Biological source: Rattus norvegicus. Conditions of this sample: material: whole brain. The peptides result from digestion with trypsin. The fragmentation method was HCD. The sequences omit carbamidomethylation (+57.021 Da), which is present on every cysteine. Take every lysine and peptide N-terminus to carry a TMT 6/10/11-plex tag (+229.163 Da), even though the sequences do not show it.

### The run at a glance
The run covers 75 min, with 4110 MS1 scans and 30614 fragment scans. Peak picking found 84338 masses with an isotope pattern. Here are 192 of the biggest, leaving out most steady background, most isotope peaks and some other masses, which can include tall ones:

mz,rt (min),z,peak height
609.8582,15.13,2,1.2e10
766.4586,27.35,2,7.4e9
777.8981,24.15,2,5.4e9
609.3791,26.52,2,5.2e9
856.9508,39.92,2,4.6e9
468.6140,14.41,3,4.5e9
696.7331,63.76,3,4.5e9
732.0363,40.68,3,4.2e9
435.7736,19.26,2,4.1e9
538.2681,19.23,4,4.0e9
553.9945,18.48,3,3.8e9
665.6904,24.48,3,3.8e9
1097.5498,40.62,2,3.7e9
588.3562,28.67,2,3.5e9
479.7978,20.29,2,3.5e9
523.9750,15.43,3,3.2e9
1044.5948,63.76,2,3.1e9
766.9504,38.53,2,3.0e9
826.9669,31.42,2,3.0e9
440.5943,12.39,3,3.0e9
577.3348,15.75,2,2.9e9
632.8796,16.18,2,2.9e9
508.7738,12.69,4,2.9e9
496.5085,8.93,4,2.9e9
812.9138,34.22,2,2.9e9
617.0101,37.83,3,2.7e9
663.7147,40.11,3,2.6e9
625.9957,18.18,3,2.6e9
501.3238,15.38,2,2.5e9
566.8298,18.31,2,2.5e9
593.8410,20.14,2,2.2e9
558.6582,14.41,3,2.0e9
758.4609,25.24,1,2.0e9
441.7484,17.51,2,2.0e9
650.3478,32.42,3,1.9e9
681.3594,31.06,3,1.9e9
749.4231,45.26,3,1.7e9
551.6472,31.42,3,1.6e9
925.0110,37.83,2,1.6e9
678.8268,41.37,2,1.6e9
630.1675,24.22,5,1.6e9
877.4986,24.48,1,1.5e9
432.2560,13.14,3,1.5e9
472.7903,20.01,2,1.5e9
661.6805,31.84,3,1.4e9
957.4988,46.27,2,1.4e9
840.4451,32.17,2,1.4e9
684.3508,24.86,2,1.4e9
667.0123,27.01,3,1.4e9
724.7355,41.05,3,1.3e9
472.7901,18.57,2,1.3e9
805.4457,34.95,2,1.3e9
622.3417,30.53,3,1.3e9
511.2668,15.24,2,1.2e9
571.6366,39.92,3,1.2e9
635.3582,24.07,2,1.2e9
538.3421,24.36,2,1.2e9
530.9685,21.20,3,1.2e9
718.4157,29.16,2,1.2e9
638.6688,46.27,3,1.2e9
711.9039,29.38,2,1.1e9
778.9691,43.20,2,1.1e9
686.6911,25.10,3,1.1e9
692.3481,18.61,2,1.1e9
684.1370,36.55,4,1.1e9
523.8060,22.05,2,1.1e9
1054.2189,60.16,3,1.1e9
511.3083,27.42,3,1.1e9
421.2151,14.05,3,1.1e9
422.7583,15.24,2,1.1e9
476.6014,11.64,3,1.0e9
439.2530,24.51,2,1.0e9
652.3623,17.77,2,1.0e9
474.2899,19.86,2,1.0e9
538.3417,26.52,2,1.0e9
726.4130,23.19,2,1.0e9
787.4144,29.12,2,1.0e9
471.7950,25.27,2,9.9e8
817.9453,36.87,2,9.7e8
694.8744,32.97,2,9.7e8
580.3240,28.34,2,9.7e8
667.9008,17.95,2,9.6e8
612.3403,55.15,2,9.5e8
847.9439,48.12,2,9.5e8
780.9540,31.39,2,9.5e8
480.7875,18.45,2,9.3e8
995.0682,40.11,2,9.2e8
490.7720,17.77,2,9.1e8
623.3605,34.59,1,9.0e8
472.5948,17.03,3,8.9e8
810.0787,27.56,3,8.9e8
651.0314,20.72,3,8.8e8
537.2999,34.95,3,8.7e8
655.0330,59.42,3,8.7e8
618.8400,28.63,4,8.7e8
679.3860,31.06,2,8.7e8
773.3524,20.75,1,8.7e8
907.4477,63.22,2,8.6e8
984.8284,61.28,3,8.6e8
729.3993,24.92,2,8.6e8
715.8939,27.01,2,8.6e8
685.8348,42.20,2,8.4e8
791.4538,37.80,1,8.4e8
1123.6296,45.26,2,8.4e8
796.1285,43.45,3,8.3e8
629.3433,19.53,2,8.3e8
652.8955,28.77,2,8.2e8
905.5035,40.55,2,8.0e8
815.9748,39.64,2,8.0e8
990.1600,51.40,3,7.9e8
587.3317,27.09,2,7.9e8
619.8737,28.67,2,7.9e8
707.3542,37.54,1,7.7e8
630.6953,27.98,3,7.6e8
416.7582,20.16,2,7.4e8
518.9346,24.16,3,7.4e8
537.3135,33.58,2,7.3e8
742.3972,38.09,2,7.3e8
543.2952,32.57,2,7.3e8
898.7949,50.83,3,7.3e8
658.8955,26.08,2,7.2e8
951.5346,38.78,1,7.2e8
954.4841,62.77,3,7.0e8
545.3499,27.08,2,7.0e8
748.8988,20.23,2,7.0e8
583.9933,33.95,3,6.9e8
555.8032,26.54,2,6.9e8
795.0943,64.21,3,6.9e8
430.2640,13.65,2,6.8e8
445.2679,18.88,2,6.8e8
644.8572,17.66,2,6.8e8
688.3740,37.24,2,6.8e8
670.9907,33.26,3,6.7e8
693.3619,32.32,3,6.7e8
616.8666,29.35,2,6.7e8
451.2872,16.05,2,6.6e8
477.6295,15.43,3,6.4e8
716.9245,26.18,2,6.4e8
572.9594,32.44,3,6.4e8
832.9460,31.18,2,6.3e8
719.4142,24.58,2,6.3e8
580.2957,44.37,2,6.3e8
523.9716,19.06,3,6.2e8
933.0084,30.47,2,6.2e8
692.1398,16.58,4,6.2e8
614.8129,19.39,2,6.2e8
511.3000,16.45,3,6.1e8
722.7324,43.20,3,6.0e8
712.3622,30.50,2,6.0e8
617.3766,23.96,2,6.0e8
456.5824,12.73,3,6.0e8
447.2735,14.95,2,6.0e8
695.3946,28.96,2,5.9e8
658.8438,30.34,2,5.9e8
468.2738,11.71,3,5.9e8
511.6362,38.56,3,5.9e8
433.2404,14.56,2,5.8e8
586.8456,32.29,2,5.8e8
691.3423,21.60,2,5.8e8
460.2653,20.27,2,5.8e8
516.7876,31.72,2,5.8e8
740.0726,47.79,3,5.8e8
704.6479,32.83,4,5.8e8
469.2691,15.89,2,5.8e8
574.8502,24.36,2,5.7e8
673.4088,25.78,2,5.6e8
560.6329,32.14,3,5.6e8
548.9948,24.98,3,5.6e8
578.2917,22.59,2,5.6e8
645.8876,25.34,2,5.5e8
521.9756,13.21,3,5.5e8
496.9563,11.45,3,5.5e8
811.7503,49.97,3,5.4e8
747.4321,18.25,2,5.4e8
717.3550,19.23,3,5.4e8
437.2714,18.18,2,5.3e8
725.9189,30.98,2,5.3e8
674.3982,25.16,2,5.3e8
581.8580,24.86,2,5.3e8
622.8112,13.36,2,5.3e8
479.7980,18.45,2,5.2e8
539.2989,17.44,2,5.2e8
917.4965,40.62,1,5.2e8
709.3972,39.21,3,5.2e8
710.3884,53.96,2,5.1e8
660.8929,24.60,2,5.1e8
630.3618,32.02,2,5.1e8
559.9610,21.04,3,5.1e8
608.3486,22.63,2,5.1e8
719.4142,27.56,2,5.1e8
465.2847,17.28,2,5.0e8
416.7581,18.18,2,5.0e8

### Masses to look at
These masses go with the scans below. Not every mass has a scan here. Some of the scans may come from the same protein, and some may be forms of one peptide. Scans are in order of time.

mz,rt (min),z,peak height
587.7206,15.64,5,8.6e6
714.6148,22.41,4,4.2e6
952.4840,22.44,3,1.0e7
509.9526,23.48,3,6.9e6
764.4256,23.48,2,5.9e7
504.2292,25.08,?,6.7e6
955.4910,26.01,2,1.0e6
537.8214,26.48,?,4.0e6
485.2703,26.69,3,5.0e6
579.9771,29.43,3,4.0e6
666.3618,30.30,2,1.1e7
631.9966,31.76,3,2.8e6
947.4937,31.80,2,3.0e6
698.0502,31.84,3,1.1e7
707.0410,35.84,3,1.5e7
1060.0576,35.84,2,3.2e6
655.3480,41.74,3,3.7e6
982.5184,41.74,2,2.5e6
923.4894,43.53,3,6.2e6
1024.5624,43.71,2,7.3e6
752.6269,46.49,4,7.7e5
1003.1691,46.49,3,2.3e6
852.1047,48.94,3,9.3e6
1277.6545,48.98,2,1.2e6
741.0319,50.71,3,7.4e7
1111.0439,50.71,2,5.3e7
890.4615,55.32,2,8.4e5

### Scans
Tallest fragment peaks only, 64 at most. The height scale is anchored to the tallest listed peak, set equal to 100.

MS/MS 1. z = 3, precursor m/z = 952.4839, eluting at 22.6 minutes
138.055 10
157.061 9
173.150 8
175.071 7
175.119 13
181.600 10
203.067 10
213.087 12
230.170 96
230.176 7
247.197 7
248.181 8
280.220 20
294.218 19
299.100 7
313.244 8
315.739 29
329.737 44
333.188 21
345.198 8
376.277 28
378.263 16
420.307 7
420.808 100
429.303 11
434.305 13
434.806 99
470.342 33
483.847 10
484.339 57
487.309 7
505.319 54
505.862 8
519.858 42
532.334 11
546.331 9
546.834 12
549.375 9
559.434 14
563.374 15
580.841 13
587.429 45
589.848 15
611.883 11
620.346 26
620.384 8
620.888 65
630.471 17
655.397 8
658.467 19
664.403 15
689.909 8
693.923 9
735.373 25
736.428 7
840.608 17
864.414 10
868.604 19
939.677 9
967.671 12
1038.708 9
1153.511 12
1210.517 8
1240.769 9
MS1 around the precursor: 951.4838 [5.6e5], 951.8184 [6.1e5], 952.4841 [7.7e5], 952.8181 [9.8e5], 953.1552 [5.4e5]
Leading candidate: KAPLVASDSSSSGGSDSEDDEK
Estimated probability: 99%
Source protein: Protein phosphatase 6, regulatory subunit 2 (Ppp6r2, A0A0G2JV49)
Peak labels: 376.277 y1, 505.319 y2, 620.346 y3, 735.373 y4, 864.414 y5, 1153.511 y8, 587.429 b1, 294.218 b1 2+, 658.467 b2, 329.737 b2 2+, 378.263 b3 2+, 868.604 b4, 434.806 b4 2+, 967.671 b5, 484.339 b5 2+, 1038.708 b6, 519.858 b6 2+, 563.374 b7 2+, 1240.769 b8, 620.888 b8 2+, 664.403 b9 2+, 487.309 y2-H2O, 611.883 b8-H2O 2+, 655.397 b9-H2O 2+, 559.434 a1, 630.471 a2, 840.608 a4, 939.677 a5, 157.061 internal SS-H2O, 175.071 internal SS, 203.067 internal SD, 230.170 intact tag

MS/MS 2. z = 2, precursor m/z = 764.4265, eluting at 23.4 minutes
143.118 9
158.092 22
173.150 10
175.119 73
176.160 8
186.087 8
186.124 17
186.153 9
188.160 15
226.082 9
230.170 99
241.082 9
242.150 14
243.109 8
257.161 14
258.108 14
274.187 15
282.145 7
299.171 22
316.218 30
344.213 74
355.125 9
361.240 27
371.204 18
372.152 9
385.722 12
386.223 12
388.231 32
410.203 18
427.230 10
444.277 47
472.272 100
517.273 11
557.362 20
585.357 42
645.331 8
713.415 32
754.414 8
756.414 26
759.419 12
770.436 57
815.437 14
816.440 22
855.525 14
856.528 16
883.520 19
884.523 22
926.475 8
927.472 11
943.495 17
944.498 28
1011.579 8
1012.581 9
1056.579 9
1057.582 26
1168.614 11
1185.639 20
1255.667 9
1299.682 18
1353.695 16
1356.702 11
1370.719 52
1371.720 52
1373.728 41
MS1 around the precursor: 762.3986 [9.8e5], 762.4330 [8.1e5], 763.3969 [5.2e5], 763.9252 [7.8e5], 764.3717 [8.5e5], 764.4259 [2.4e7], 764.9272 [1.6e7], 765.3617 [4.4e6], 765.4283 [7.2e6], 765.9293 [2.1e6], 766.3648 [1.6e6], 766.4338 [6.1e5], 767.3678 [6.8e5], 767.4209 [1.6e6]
Leading candidate: NQIQGLQENVR
Estimated probability: 99%
Source protein: Small G protein signaling modulator 1 (Sgsm1, A0A8I6A6E1)
Peak labels: 175.119 y1, 274.187 y2, 388.231 y3, 517.273 y4, 645.331 y5, 815.437 y7, 943.495 y8, 1056.579 y9, 344.213 b1, 472.272 b2, 585.357 b3, 713.415 b4, 770.436 b5, 883.520 b6, 1011.579 b7, 158.092 y1-NH3, 257.161 y2-NH3, 371.204 y3-NH3, 926.475 y8-NH3, 316.218 a1, 444.277 a2, 557.362 a3, 855.525 a6, 186.087 internal QG, 242.150 internal QI, 258.108 internal QE, 299.171 internal IQG, 372.152 internal QEN, 427.230 internal QIQG, 230.170 intact tag, 1012.581 b7 13C

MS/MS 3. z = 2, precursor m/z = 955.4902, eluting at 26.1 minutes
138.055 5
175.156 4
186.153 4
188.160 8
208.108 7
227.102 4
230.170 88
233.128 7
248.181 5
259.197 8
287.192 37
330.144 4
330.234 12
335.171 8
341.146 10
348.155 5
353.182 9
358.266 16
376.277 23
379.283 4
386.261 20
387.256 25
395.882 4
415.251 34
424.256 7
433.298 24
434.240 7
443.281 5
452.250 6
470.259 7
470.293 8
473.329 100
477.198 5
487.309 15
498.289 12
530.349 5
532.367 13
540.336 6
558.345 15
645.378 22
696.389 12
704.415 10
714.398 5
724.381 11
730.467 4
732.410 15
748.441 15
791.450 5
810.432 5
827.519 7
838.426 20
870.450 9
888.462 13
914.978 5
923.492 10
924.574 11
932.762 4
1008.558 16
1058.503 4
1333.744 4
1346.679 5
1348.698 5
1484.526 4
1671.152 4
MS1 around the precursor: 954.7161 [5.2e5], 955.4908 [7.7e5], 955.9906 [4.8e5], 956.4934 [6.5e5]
Leading candidate: GQM(ox)PENPYSEVGK
Estimated probability: 99%
Source protein: SH3 and multiple ankyrin repeat domains protein 2 (Shank2, Q9QX74)
Peak labels: 376.277 y1, 433.298 y2, 532.367 y3, 748.441 y5, 1008.558 y7, 1348.698 y10, 287.192 b1, 415.251 b2, 358.266 y1-H2O, 498.289 b3-CH4SO, 724.381 b5-CH4SO, 838.426 b6-CH4SO, 259.197 a1, 387.256 a2, 923.492 prec-CH4SO 2+, 330.144 internal PYS-H2O, 341.146 internal PEN, 348.155 internal PYS, 477.198 internal PYSE, 230.170 intact tag

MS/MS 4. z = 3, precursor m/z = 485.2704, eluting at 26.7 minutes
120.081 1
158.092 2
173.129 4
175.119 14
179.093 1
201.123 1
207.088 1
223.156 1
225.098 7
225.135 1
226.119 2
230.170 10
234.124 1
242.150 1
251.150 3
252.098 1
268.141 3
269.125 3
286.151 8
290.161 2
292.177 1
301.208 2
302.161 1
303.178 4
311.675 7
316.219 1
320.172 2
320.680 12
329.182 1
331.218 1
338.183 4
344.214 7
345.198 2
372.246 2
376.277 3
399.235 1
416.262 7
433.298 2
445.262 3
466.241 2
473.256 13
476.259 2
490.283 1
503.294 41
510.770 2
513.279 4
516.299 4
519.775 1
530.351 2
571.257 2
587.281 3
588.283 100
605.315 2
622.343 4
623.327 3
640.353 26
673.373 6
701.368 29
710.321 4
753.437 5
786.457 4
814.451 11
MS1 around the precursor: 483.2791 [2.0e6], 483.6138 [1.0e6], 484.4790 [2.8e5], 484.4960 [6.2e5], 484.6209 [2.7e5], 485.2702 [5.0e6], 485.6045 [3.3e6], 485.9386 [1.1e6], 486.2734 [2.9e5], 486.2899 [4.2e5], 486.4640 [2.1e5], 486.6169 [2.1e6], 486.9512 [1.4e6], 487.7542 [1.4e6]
Leading candidate: NEDLLHSIQR
Estimated probability: 99%
Source protein: Janus kinase and microtubule-interacting protein 1 (Jakmip1, Q3SWS9)
Peak labels: 175.119 y1, 303.178 y2, 416.262 y3, 503.294 y4, 640.353 y5, 320.680 y5 2+, 753.437 y6, 344.214 b1, 473.256 b2, 588.283 b3, 701.368 b4, 814.451 b5, 476.259 b6 2+, 519.775 b7 2+, 158.092 y1-NH3, 286.151 y2-NH3, 399.235 y3-NH3, 622.343 y5-H2O, 623.327 y5-NH3, 311.675 y5-H2O 2+, 571.257 b3-NH3, 510.770 b7-H2O 2+, 316.219 a1, 445.262 a2, 673.373 a4, 786.457 a5, 173.129 internal SI-CO, 201.123 internal SI, 207.088 internal HS-H2O, 223.156 internal LH-CO, 225.098 internal HS, 242.150 internal IQ, 251.150 internal LH, 320.172 internal LHS-H2O, 329.182 internal SIQ, 338.183 internal LHS, 466.241 internal HSIQ, 230.170 intact tag

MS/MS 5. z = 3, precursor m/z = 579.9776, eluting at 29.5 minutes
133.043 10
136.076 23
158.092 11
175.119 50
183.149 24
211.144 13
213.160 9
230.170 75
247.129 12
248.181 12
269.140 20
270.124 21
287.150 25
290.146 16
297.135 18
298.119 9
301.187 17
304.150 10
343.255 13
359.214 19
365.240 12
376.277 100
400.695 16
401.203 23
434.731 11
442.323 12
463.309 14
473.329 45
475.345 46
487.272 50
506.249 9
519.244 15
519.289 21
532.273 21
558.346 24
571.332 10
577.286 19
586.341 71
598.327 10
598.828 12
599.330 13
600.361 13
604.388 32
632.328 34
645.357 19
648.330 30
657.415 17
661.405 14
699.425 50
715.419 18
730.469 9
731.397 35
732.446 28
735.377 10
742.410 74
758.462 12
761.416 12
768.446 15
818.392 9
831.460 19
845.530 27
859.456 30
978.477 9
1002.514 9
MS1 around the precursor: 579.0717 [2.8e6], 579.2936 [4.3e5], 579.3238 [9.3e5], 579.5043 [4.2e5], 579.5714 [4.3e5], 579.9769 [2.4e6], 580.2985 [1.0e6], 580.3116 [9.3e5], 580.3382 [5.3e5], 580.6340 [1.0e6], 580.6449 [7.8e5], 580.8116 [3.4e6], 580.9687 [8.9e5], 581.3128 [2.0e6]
Leading candidate: EQVLCHPLLEDR
Estimated probability: 99%
Source protein: Chromodomain-helicase-DNA-binding protein 8 (Chd8, Q9JIX5)
Peak labels: 175.119 y1, 290.146 y2, 532.273 y4, 645.357 y5, 742.410 y6, 359.214 b1, 487.272 b2, 586.341 b3, 699.425 b4, 859.456 b5, 158.092 y1-NH3, 558.346 a3, 831.460 a5, 133.043 imm. C(cam), 230.170 intact tag

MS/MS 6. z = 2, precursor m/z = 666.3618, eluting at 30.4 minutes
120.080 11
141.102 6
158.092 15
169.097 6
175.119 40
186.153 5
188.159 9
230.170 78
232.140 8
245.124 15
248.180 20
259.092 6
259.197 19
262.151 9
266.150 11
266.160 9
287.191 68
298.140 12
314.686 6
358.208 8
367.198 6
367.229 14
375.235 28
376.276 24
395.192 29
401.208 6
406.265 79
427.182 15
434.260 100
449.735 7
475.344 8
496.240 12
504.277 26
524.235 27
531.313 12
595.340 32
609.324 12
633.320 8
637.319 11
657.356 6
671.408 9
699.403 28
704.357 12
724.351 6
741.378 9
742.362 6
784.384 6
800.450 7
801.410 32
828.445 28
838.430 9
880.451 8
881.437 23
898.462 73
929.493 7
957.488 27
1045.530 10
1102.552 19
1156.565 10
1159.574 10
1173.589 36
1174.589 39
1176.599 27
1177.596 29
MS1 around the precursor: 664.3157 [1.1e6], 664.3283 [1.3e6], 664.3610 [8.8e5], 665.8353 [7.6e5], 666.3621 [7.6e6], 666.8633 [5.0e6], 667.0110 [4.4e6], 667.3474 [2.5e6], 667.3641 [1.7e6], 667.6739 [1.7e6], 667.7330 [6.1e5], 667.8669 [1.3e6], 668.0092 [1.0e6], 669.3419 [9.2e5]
Leading candidate: GFPPAEELSR
Estimated probability: 99%
Source protein: Small G protein signaling modulator 1 (Sgsm1, A0A8I6A6E1)
Peak labels: 175.119 y1, 262.151 y2, 375.235 y3, 504.277 y4, 633.320 y5, 704.357 y6, 801.410 y7, 401.208 y7 2+, 898.462 y8, 449.735 y8 2+, 1045.530 y9, 287.191 b1, 434.260 b2, 531.313 b3, 699.403 b5, 828.445 b6, 957.488 b7, 158.092 y1-NH3, 245.124 y2-NH3, 358.208 y3-NH3, 784.384 y7-NH3, 880.451 y8-H2O, 881.437 y8-NH3, 259.197 a1, 406.265 a2, 671.408 a5, 800.450 a6, 929.493 a7, 657.356 prec-H2O 2+, 141.102 internal PA-CO, 169.097 internal PA, 259.092 internal EE, 266.150 internal PPA, 298.140 internal PAE, 395.192 internal PPAE, 427.182 internal PAEE, 524.235 internal PPAEE, 637.319 internal PPAEEL, 120.080 imm. F, 230.170 intact tag

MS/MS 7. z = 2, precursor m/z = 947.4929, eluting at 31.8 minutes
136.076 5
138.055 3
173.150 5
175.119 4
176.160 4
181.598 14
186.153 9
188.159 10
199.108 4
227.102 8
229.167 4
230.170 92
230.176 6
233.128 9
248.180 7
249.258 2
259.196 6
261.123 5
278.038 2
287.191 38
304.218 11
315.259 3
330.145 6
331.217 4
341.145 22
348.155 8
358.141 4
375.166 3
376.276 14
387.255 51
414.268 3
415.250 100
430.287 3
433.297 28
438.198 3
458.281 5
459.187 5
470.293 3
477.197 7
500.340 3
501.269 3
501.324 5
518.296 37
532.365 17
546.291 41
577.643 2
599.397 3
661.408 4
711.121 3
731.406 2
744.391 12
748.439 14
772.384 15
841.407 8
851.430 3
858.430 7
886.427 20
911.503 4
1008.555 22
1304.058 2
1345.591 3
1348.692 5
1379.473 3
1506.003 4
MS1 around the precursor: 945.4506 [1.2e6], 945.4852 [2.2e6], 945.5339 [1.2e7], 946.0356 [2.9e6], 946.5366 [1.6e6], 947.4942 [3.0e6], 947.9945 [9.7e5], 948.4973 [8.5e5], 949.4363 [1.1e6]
Relative to scan 3, this peptide measures about 15.99 Da lighter. Shared peaks include scan 3's b1, b2, y1, y2, y3, y5, y7 and y10.
Leading candidate: GQMPENPYSEVGK
Estimated probability: 99%
Source protein: SH3 and multiple ankyrin repeat domains protein 2 (Shank2, Q9QX74)
Peak labels: 376.276 y1, 433.297 y2, 532.365 y3, 661.408 y4, 748.439 y5, 911.503 y6, 1008.555 y7, 1348.692 y10, 287.191 b1, 415.250 b2, 546.291 b3, 772.384 b5, 886.427 b6, 731.406 y5-NH3, 1345.591 b10-NH3, 259.196 a1, 387.255 a2, 518.296 a3, 744.391 a5, 858.430 a6, 199.108 internal PE-CO, 227.102 internal PE, 233.128 internal PY-CO, 261.123 internal PY, 330.145 internal PYS-H2O, 341.145 internal PEN, 348.155 internal PYS, 358.141 internal MPE, 375.166 internal NPY, 438.198 internal PENP, 477.197 internal PYSE, 136.076 imm. Y, 230.170 intact tag

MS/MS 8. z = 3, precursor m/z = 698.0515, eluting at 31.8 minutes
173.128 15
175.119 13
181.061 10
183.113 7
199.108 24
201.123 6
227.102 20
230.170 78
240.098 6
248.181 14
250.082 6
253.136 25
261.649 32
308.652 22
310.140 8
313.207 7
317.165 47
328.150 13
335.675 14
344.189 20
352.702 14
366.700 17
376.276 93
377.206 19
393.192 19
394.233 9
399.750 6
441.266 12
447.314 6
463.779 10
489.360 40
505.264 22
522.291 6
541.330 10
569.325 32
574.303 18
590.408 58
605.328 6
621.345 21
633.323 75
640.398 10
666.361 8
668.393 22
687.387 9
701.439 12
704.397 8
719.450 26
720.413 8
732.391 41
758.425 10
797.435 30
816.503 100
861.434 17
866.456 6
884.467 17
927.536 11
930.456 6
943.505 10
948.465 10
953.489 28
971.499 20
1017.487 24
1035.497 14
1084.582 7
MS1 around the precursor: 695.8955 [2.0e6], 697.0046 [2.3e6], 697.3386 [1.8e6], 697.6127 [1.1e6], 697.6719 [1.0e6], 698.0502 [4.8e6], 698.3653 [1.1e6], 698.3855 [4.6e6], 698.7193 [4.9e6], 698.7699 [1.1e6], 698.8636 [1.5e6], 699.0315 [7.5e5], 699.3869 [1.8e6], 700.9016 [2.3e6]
Leading candidate: M(ox)QQVESSLQPETLK
Estimated probability: 99%
Source protein: Serine protease inhibitor A3K (Serpina3k, P05545) (or a close relative)
Peak labels: 376.276 y1, 489.360 y2, 590.408 y3, 719.450 y4, 816.503 y5, 377.206 b1, 505.264 b2, 633.323 b3, 732.391 b4, 861.434 b5, 948.465 b6, 1035.497 b7, 701.439 y4-H2O, 399.750 y5-H2O 2+, 927.536 y6-NH3, 463.779 y6-H2O 2+, 441.266 b2-CH4SO, 569.325 b3-CH4SO, 668.393 b4-CH4SO, 797.435 b5-CH4SO, 884.467 b6-CH4SO, 930.456 b6-H2O, 971.499 b7-CH4SO, 1017.487 b7-H2O, 1084.582 b8-CH4SO, 605.328 a3, 704.397 a4, 173.128 internal SL-CO, 183.113 internal SL-H2O, 199.108 internal PE-CO, 201.123 internal SL, 227.102 internal PE, 310.140 internal PET-H2O, 328.150 internal PET, 230.170 intact tag

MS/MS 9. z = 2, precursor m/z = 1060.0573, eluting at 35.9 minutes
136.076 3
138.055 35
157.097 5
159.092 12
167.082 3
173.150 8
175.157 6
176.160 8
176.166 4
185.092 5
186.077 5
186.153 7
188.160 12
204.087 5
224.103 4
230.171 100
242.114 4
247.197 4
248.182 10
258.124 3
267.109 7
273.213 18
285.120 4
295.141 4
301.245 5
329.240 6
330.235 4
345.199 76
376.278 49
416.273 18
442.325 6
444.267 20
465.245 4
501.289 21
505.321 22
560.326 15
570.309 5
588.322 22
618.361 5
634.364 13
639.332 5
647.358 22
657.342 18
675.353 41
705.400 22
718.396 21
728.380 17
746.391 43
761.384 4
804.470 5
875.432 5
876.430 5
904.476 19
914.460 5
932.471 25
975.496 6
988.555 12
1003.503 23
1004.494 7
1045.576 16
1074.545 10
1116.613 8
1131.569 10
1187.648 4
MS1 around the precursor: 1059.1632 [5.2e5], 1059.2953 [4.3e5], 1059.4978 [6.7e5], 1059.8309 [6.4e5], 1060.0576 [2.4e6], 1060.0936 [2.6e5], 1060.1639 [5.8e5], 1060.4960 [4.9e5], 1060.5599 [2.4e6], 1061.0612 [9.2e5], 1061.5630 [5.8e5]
Leading candidate: DVGSSAWAAGPSVAEEK
Estimated probability: 99%
Source protein: Protein phosphatase 6, regulatory subunit 2 (Ppp6r2, A0A0G2JV49)
Peak labels: 376.278 y1, 505.321 y2, 634.364 y3, 705.400 y4, 804.470 y5, 988.555 y7, 1045.576 y8, 1116.613 y9, 1187.648 y10, 345.199 b1, 444.267 b2, 501.289 b3, 588.322 b4, 675.353 b5, 746.391 b6, 932.471 b7, 1003.503 b8, 1074.545 b9, 1131.569 b10, 570.309 b4-H2O, 657.342 b5-H2O, 728.380 b6-H2O, 914.460 b7-H2O, 416.273 a2, 560.326 a4, 647.358 a5, 718.396 a6, 904.476 a7, 157.097 internal VG, 167.082 internal PS-H2O, 185.092 internal PS, 224.103 internal GPS-H2O, 242.114 internal GPS, 258.124 internal AW, 159.092 imm. W, 230.171 intact tag

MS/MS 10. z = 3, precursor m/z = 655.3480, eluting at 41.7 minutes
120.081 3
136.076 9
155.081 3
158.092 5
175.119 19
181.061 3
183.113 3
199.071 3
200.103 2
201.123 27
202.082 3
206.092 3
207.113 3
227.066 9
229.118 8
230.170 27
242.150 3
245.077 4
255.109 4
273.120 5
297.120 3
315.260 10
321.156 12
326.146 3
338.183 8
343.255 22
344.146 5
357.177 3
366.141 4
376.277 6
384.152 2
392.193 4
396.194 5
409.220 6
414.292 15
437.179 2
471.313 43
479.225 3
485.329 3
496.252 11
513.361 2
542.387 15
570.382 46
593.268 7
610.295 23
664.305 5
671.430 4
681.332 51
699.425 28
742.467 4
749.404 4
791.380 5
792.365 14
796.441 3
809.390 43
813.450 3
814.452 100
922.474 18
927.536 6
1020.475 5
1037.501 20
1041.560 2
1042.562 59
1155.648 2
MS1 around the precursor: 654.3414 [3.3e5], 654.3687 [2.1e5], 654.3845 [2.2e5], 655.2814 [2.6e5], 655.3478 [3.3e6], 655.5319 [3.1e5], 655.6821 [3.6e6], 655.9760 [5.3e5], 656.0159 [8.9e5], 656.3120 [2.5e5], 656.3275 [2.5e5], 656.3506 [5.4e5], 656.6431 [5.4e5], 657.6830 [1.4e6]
Leading candidate: IAGVEDIDIQANSAYR
Estimated probability: 99%
Source protein: E3 ubiquitin-protein ligase MGRN1 (Mgrn1, Q5XIQ4)
Peak labels: 175.119 y1, 338.183 y2, 409.220 y3, 496.252 y4, 610.295 y5, 681.332 y6, 809.390 y7, 922.474 y8, 1037.501 y9, 343.255 b1, 414.292 b2, 471.313 b3, 570.382 b4, 699.425 b5, 814.452 b6, 927.536 b7, 1042.562 b8, 1155.648 b9, 158.092 y1-NH3, 321.156 y2-NH3, 392.193 y3-NH3, 479.225 y4-NH3, 593.268 y5-NH3, 664.305 y6-NH3, 791.380 y7-H2O, 792.365 y7-NH3, 396.194 y7-H2O 2+, 1020.475 y9-NH3, 796.441 b6-H2O, 315.260 a1, 542.387 a4, 671.430 a5, 200.103 internal QA, 201.123 internal VE-CO, 202.082 internal NS, 227.066 internal ED-H2O, 229.118 internal VE, 242.150 internal IQ, 245.077 internal ED, 255.109 internal ANS-H2O, 273.120 internal ANS, 344.146 internal VED, 357.177 internal DIQ, 136.076 imm. Y, 230.170 intact tag

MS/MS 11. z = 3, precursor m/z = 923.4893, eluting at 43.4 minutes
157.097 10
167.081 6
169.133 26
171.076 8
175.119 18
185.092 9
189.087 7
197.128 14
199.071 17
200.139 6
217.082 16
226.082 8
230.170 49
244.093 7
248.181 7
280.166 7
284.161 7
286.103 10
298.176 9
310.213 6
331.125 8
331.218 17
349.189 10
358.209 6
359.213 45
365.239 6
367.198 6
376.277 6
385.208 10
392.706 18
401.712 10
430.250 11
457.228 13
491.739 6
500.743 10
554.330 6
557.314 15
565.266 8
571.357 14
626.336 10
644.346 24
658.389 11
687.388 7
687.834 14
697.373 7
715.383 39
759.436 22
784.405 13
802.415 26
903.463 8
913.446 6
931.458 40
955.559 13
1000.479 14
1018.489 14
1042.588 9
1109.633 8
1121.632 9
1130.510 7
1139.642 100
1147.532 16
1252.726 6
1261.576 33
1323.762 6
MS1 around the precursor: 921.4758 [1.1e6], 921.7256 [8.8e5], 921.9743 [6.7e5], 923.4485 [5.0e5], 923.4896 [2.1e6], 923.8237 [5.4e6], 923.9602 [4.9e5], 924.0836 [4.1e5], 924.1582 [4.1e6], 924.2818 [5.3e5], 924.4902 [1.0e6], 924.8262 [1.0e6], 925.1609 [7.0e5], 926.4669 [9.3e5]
Leading candidate: EPTSASESENIAAIPSPVTSPVLSR
Estimated probability: 99%
Source protein: DDHD domain containing 1 (Ddhd1, A0A8I5ZSB2)
Peak labels: 175.119 y1, 571.357 y5, 658.389 y6, 759.436 y7, 955.559 y9, 1042.588 y10, 1139.642 y11, 1252.726 y12, 1323.762 y13, 359.213 b1, 557.314 b3, 644.346 b4, 715.383 b5, 802.415 b6, 931.458 b7, 1018.489 b8, 1147.532 b9, 1261.576 b10, 358.209 y3-NH3, 554.330 y5-NH3, 1121.632 y11-H2O, 626.336 b4-H2O, 697.373 b5-H2O, 784.405 b6-H2O, 913.446 b7-H2O, 1000.479 b8-H2O, 331.218 a1, 687.388 a5, 903.463 a7, 157.097 internal PS-CO, 167.081 internal PS-H2O, 169.133 internal PV-CO, 171.076 internal TS-H2O, 185.092 internal PS, 189.087 internal TS, 197.128 internal PV, 199.071 internal SE-H2O, 217.082 internal SE, 226.082 internal EN-H2O, 244.093 internal EN, 280.166 internal IPS-H2O, 284.161 internal SPV, 298.176 internal IPS, 310.213 internal PVL, 331.125 internal SEN, 385.208 internal SPVT, 230.170 intact tag

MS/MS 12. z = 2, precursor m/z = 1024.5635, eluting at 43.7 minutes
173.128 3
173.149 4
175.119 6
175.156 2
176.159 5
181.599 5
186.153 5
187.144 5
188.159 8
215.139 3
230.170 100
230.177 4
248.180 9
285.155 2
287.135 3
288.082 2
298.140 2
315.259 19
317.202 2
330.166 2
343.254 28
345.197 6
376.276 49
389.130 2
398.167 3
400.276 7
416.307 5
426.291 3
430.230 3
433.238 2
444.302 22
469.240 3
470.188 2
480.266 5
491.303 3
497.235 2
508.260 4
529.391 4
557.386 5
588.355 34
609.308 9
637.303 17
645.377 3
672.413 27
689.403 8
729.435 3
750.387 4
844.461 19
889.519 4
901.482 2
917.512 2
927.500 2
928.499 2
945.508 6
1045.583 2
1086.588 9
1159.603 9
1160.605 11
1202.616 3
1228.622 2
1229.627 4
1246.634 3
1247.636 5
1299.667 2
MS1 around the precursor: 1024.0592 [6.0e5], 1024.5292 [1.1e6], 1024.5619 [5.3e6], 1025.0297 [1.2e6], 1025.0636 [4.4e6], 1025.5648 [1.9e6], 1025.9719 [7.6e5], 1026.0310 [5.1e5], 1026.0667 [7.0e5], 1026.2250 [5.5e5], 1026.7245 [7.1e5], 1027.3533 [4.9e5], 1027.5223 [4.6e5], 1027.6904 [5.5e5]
Leading candidate: LTLDGDTVDSITPDK
Estimated probability: 99%
Source protein: DDHD domain containing 1 (Ddhd1, A0A8I5ZSB2)
Peak labels: 376.276 y1, 491.303 y2, 588.355 y3, 689.403 y4, 889.519 y6, 343.254 b1, 444.302 b2, 557.386 b3, 672.413 b4, 729.435 b5, 844.461 b6, 945.508 b7, 1159.603 b9, 1246.634 b10, 1086.588 y8-NH3, 426.291 b2-H2O, 927.500 b7-H2O, 1228.622 b10-H2O, 315.259 a1, 416.307 a2, 529.391 a3, 917.512 a7, 187.144 internal TL-CO, 215.139 internal TL, 288.082 internal DGD, 330.166 internal TLD, 389.130 internal DGDT, 230.170 intact tag, 1160.605 b9 13C, 1247.636 b10 13C

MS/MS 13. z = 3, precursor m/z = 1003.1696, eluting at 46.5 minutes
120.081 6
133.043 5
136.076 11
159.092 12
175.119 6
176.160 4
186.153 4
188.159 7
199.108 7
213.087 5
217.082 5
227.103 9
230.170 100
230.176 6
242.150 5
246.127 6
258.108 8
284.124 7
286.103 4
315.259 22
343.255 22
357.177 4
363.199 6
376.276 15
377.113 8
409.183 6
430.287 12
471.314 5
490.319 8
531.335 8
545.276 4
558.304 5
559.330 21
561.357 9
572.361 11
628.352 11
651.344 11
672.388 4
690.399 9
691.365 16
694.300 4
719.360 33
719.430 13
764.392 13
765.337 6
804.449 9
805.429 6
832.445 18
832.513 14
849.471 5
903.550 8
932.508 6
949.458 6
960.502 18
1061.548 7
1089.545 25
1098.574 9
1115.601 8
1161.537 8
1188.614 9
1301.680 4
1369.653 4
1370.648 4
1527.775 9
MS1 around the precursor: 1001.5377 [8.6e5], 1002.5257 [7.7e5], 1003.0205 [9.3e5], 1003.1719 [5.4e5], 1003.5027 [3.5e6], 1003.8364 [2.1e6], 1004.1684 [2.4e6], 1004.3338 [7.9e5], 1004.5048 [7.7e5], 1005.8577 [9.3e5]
Leading candidate: LSECLQEVYEPEWPGRDEANK
Estimated probability: 99%
Source protein: Myc box-dependent-interacting protein 1 (Bin1, O08839)
Peak labels: 376.276 y1, 490.319 y2, 561.357 y3, 690.399 y4, 805.429 y5, 1115.601 y8, 558.304 y8 2+, 1301.680 y9, 651.344 y9 2+, 1527.775 y11, 764.392 y11 2+, 343.255 b1, 430.287 b2, 559.330 b3, 719.360 b4, 832.445 b5, 960.502 b6, 1089.545 b7, 1188.614 b8, 672.388 y4-H2O, 1098.574 y8-NH3, 315.259 a1, 531.335 a3, 691.365 a4, 804.449 a5, 932.508 a6, 1061.548 a7, 199.108 internal EP-CO, 217.082 internal SE, 227.103 internal EP, 242.150 internal LQ, 258.108 internal QE, 357.177 internal QEV, 377.113 internal SEC, 133.043 imm. C(cam), 136.076 imm. Y, 159.092 imm. W, 230.170 intact tag

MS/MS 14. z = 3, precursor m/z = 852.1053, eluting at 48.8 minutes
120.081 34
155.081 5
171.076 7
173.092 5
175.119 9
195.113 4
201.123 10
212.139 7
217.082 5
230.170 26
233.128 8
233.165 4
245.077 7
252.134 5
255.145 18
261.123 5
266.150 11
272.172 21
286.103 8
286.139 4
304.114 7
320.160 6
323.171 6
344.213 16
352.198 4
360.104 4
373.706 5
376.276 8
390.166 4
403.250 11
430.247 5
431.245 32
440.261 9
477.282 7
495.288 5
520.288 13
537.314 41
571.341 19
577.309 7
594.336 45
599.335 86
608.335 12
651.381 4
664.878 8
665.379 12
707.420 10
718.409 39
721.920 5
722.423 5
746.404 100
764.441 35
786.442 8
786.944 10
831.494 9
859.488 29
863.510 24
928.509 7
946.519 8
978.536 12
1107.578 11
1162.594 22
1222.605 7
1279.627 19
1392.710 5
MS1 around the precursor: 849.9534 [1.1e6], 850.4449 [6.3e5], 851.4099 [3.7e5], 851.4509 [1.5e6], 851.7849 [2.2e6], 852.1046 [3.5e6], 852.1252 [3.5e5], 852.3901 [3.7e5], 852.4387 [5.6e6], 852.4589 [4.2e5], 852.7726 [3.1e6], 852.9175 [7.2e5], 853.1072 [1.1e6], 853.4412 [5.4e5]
Leading candidate: NSPAFLSTDLGDEDVGLGPPAPR
Estimated probability: 99%
Source protein: SH3 and multiple ankyrin repeat domains protein 2 (Shank2, Q9QX74)
Peak labels: 175.119 y1, 272.172 y2, 440.261 y4, 537.314 y5, 594.336 y6, 707.420 y7, 764.441 y8, 863.510 y9, 978.536 y10, 1107.578 y11, 1222.605 y12, 1279.627 y13, 1392.710 y14, 344.213 b1, 431.245 b2, 599.335 b4, 746.404 b5, 859.488 b6, 946.519 b7, 1162.594 b9, 255.145 y2-NH3, 520.288 y5-NH3, 577.309 y6-NH3, 928.509 b7-H2O, 403.250 a2, 571.341 a4, 718.409 a5, 831.494 a6, 155.081 internal GP, 195.113 internal PP, 201.123 internal LS, 217.082 internal TD, 245.077 internal DE, 252.134 internal GPP, 266.150 internal PPA, 286.103 internal STD-H2O, 286.139 internal DLG, 304.114 internal STD, 323.171 internal GPPA, 360.104 internal DED, 120.081 imm. F, 230.170 intact tag

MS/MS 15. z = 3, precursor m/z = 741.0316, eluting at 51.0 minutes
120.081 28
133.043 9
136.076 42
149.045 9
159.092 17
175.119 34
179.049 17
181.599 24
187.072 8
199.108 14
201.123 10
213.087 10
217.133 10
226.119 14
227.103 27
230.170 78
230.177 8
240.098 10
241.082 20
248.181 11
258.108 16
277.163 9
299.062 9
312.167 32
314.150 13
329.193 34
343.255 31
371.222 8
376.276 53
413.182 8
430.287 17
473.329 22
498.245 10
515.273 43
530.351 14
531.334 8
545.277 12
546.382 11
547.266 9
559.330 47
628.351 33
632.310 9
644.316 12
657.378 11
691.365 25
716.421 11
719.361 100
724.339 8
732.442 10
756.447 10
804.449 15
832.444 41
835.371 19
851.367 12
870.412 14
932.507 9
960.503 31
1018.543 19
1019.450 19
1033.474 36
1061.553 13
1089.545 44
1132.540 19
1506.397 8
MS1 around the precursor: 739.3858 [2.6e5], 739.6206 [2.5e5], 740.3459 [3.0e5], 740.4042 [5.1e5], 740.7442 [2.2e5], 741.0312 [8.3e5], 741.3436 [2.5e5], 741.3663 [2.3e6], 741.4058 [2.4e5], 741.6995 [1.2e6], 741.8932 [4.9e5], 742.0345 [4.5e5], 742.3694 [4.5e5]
Compared with scan 13, this peptide measures about 786.41 Da lighter. Recurring here: scan 13's b1, b2, b3, b4, b5, b6 and b7. Shifted by that mass: that scan's y8 to 329.193 (y3 here), y9 to 515.273 (y4 here).
Leading candidate: LSECLQEVYEPEWPGR
Estimated probability: 99%
Source protein: Myc box-dependent-interacting protein 1 (Bin1, O08839)
Peak labels: 175.119 y1, 329.193 y3, 515.273 y4, 644.316 y5, 870.412 y7, 1033.474 y8, 1132.540 y9, 343.255 b1, 430.287 b2, 559.330 b3, 719.361 b4, 832.444 b5, 960.503 b6, 1089.545 b7, 312.167 y3-NH3, 498.245 y4-NH3, 314.150 y5-NH3 2+, 724.339 y6-NH3, 531.334 a3, 691.365 a4, 804.449 a5, 932.507 a6, 1061.553 a7, 199.108 internal EP-CO, 227.103 internal EP, 240.098 internal QE-H2O, 258.108 internal QE, 413.182 internal PEW, 133.043 imm. C(cam), 136.076 imm. Y, 159.092 imm. W, 230.170 intact tag

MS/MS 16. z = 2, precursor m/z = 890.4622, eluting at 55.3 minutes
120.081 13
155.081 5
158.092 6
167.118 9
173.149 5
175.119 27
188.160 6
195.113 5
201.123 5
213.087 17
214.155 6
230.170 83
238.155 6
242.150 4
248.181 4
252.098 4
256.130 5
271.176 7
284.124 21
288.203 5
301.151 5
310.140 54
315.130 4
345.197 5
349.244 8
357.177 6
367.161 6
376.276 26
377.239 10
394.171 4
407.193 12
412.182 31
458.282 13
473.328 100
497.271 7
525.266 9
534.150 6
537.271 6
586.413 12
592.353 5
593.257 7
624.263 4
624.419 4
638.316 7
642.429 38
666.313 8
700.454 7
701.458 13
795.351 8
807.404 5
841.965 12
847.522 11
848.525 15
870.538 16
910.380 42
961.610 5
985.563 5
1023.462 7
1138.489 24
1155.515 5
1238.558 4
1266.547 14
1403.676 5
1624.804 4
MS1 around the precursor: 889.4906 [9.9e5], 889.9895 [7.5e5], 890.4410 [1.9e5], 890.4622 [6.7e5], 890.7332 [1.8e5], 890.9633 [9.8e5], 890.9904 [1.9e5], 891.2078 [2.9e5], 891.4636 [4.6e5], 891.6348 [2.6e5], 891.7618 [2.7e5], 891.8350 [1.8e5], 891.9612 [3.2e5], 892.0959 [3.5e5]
Leading candidate: FCEEDIDQILLR
Estimated probability: 99%
Source protein: Chromodomain-helicase-DNA-binding protein 8 (Chd8, Q9JIX5)
Peak labels: 175.119 y1, 288.203 y2, 642.429 y5, 870.538 y7, 985.563 y8, 1403.676 y11, 377.239 b1, 537.271 b2, 666.313 b3, 795.351 b4, 910.380 b5, 1023.462 b6, 1138.489 b7, 1266.547 b8, 158.092 y1-NH3, 271.176 y2-NH3, 349.244 a1, 638.316 a3, 1238.558 a8, 357.177 internal IDQ, 534.150 internal CEED, 120.081 imm. F, 230.170 intact tag

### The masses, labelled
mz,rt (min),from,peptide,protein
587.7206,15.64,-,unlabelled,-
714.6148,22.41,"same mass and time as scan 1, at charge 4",KAPLVASDSSSSGGSDSEDDEK,Ppp6r2
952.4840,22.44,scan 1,KAPLVASDSSSSGGSDSEDDEK,Ppp6r2
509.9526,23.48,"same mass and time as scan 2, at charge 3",NQIQGLQENVR,Sgsm1
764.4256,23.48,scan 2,NQIQGLQENVR,Sgsm1
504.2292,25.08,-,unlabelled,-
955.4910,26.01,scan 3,GQM(ox)PENPYSEVGK,Shank2
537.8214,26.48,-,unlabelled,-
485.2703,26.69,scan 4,NEDLLHSIQR,Jakmip1
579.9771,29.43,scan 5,EQVLCHPLLEDR,Chd8
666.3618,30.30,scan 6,GFPPAEELSR,Sgsm1
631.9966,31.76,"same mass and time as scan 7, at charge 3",GQMPENPYSEVGK,Shank2
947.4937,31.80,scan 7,GQMPENPYSEVGK,Shank2
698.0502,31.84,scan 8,M(ox)QQVESSLQPETLK,Serpina3k (or a close relative)
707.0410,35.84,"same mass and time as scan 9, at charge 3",DVGSSAWAAGPSVAEEK,Ppp6r2
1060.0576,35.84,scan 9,DVGSSAWAAGPSVAEEK,Ppp6r2
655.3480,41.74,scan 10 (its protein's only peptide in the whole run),IAGVEDIDIQANSAYR,Mgrn1 (rests on one peptide)
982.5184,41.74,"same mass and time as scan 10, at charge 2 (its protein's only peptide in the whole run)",IAGVEDIDIQANSAYR,Mgrn1 (rests on one peptide)
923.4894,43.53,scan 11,EPTSASESENIAAIPSPVTSPVLSR,Ddhd1
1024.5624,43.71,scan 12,LTLDGDTVDSITPDK,Ddhd1
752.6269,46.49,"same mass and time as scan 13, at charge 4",LSECLQEVYEPEWPGRDEANK,Bin1
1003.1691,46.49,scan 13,LSECLQEVYEPEWPGRDEANK,Bin1
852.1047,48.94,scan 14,NSPAFLSTDLGDEDVGLGPPAPR,Shank2
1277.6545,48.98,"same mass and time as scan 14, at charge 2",NSPAFLSTDLGDEDVGLGPPAPR,Shank2
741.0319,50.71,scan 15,LSECLQEVYEPEWPGR,Bin1
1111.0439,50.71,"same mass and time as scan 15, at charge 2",LSECLQEVYEPEWPGR,Bin1
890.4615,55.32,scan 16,FCEEDIDQILLR,Chd8

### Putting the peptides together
- Scans 1 and 9: 2 peptides of Protein phosphatase 6, regulatory subunit 2 (Ppp6r2, A0A0G2JV49). These scans cover residues 734-750 and 808-829 of its 949 residues.
- Scans 2 and 6: 2 peptides of Small G protein signaling modulator 1 (Sgsm1, A0A8I6A6E1). These scans cover residues 80-89 and 103-113 of its 1148 residues.
- Scans 3, 7 and 14: 2 peptides of SH3 and multiple ankyrin repeat domains protein 2 (Shank2, Q9QX74). These scans cover residues 608-620 and 723-745 of its 1474 residues.
- Scans 5 and 16: 2 peptides of Chromodomain-helicase-DNA-binding protein 8 (Chd8, Q9JIX5). These scans cover residues 1325-1336 and 1898-1909 of its 2581 residues.
- Scans 11 and 12: 2 peptides of DDHD domain containing 1 (Ddhd1, A0A8I5ZSB2). These scans cover residues 478-492 and 725-749 of its 917 residues.
- Scans 13 and 15: 2 peptides of Myc box-dependent-interacting protein 1 (Bin1, O08839). These scans cover residues 82-102 of its 588 residues.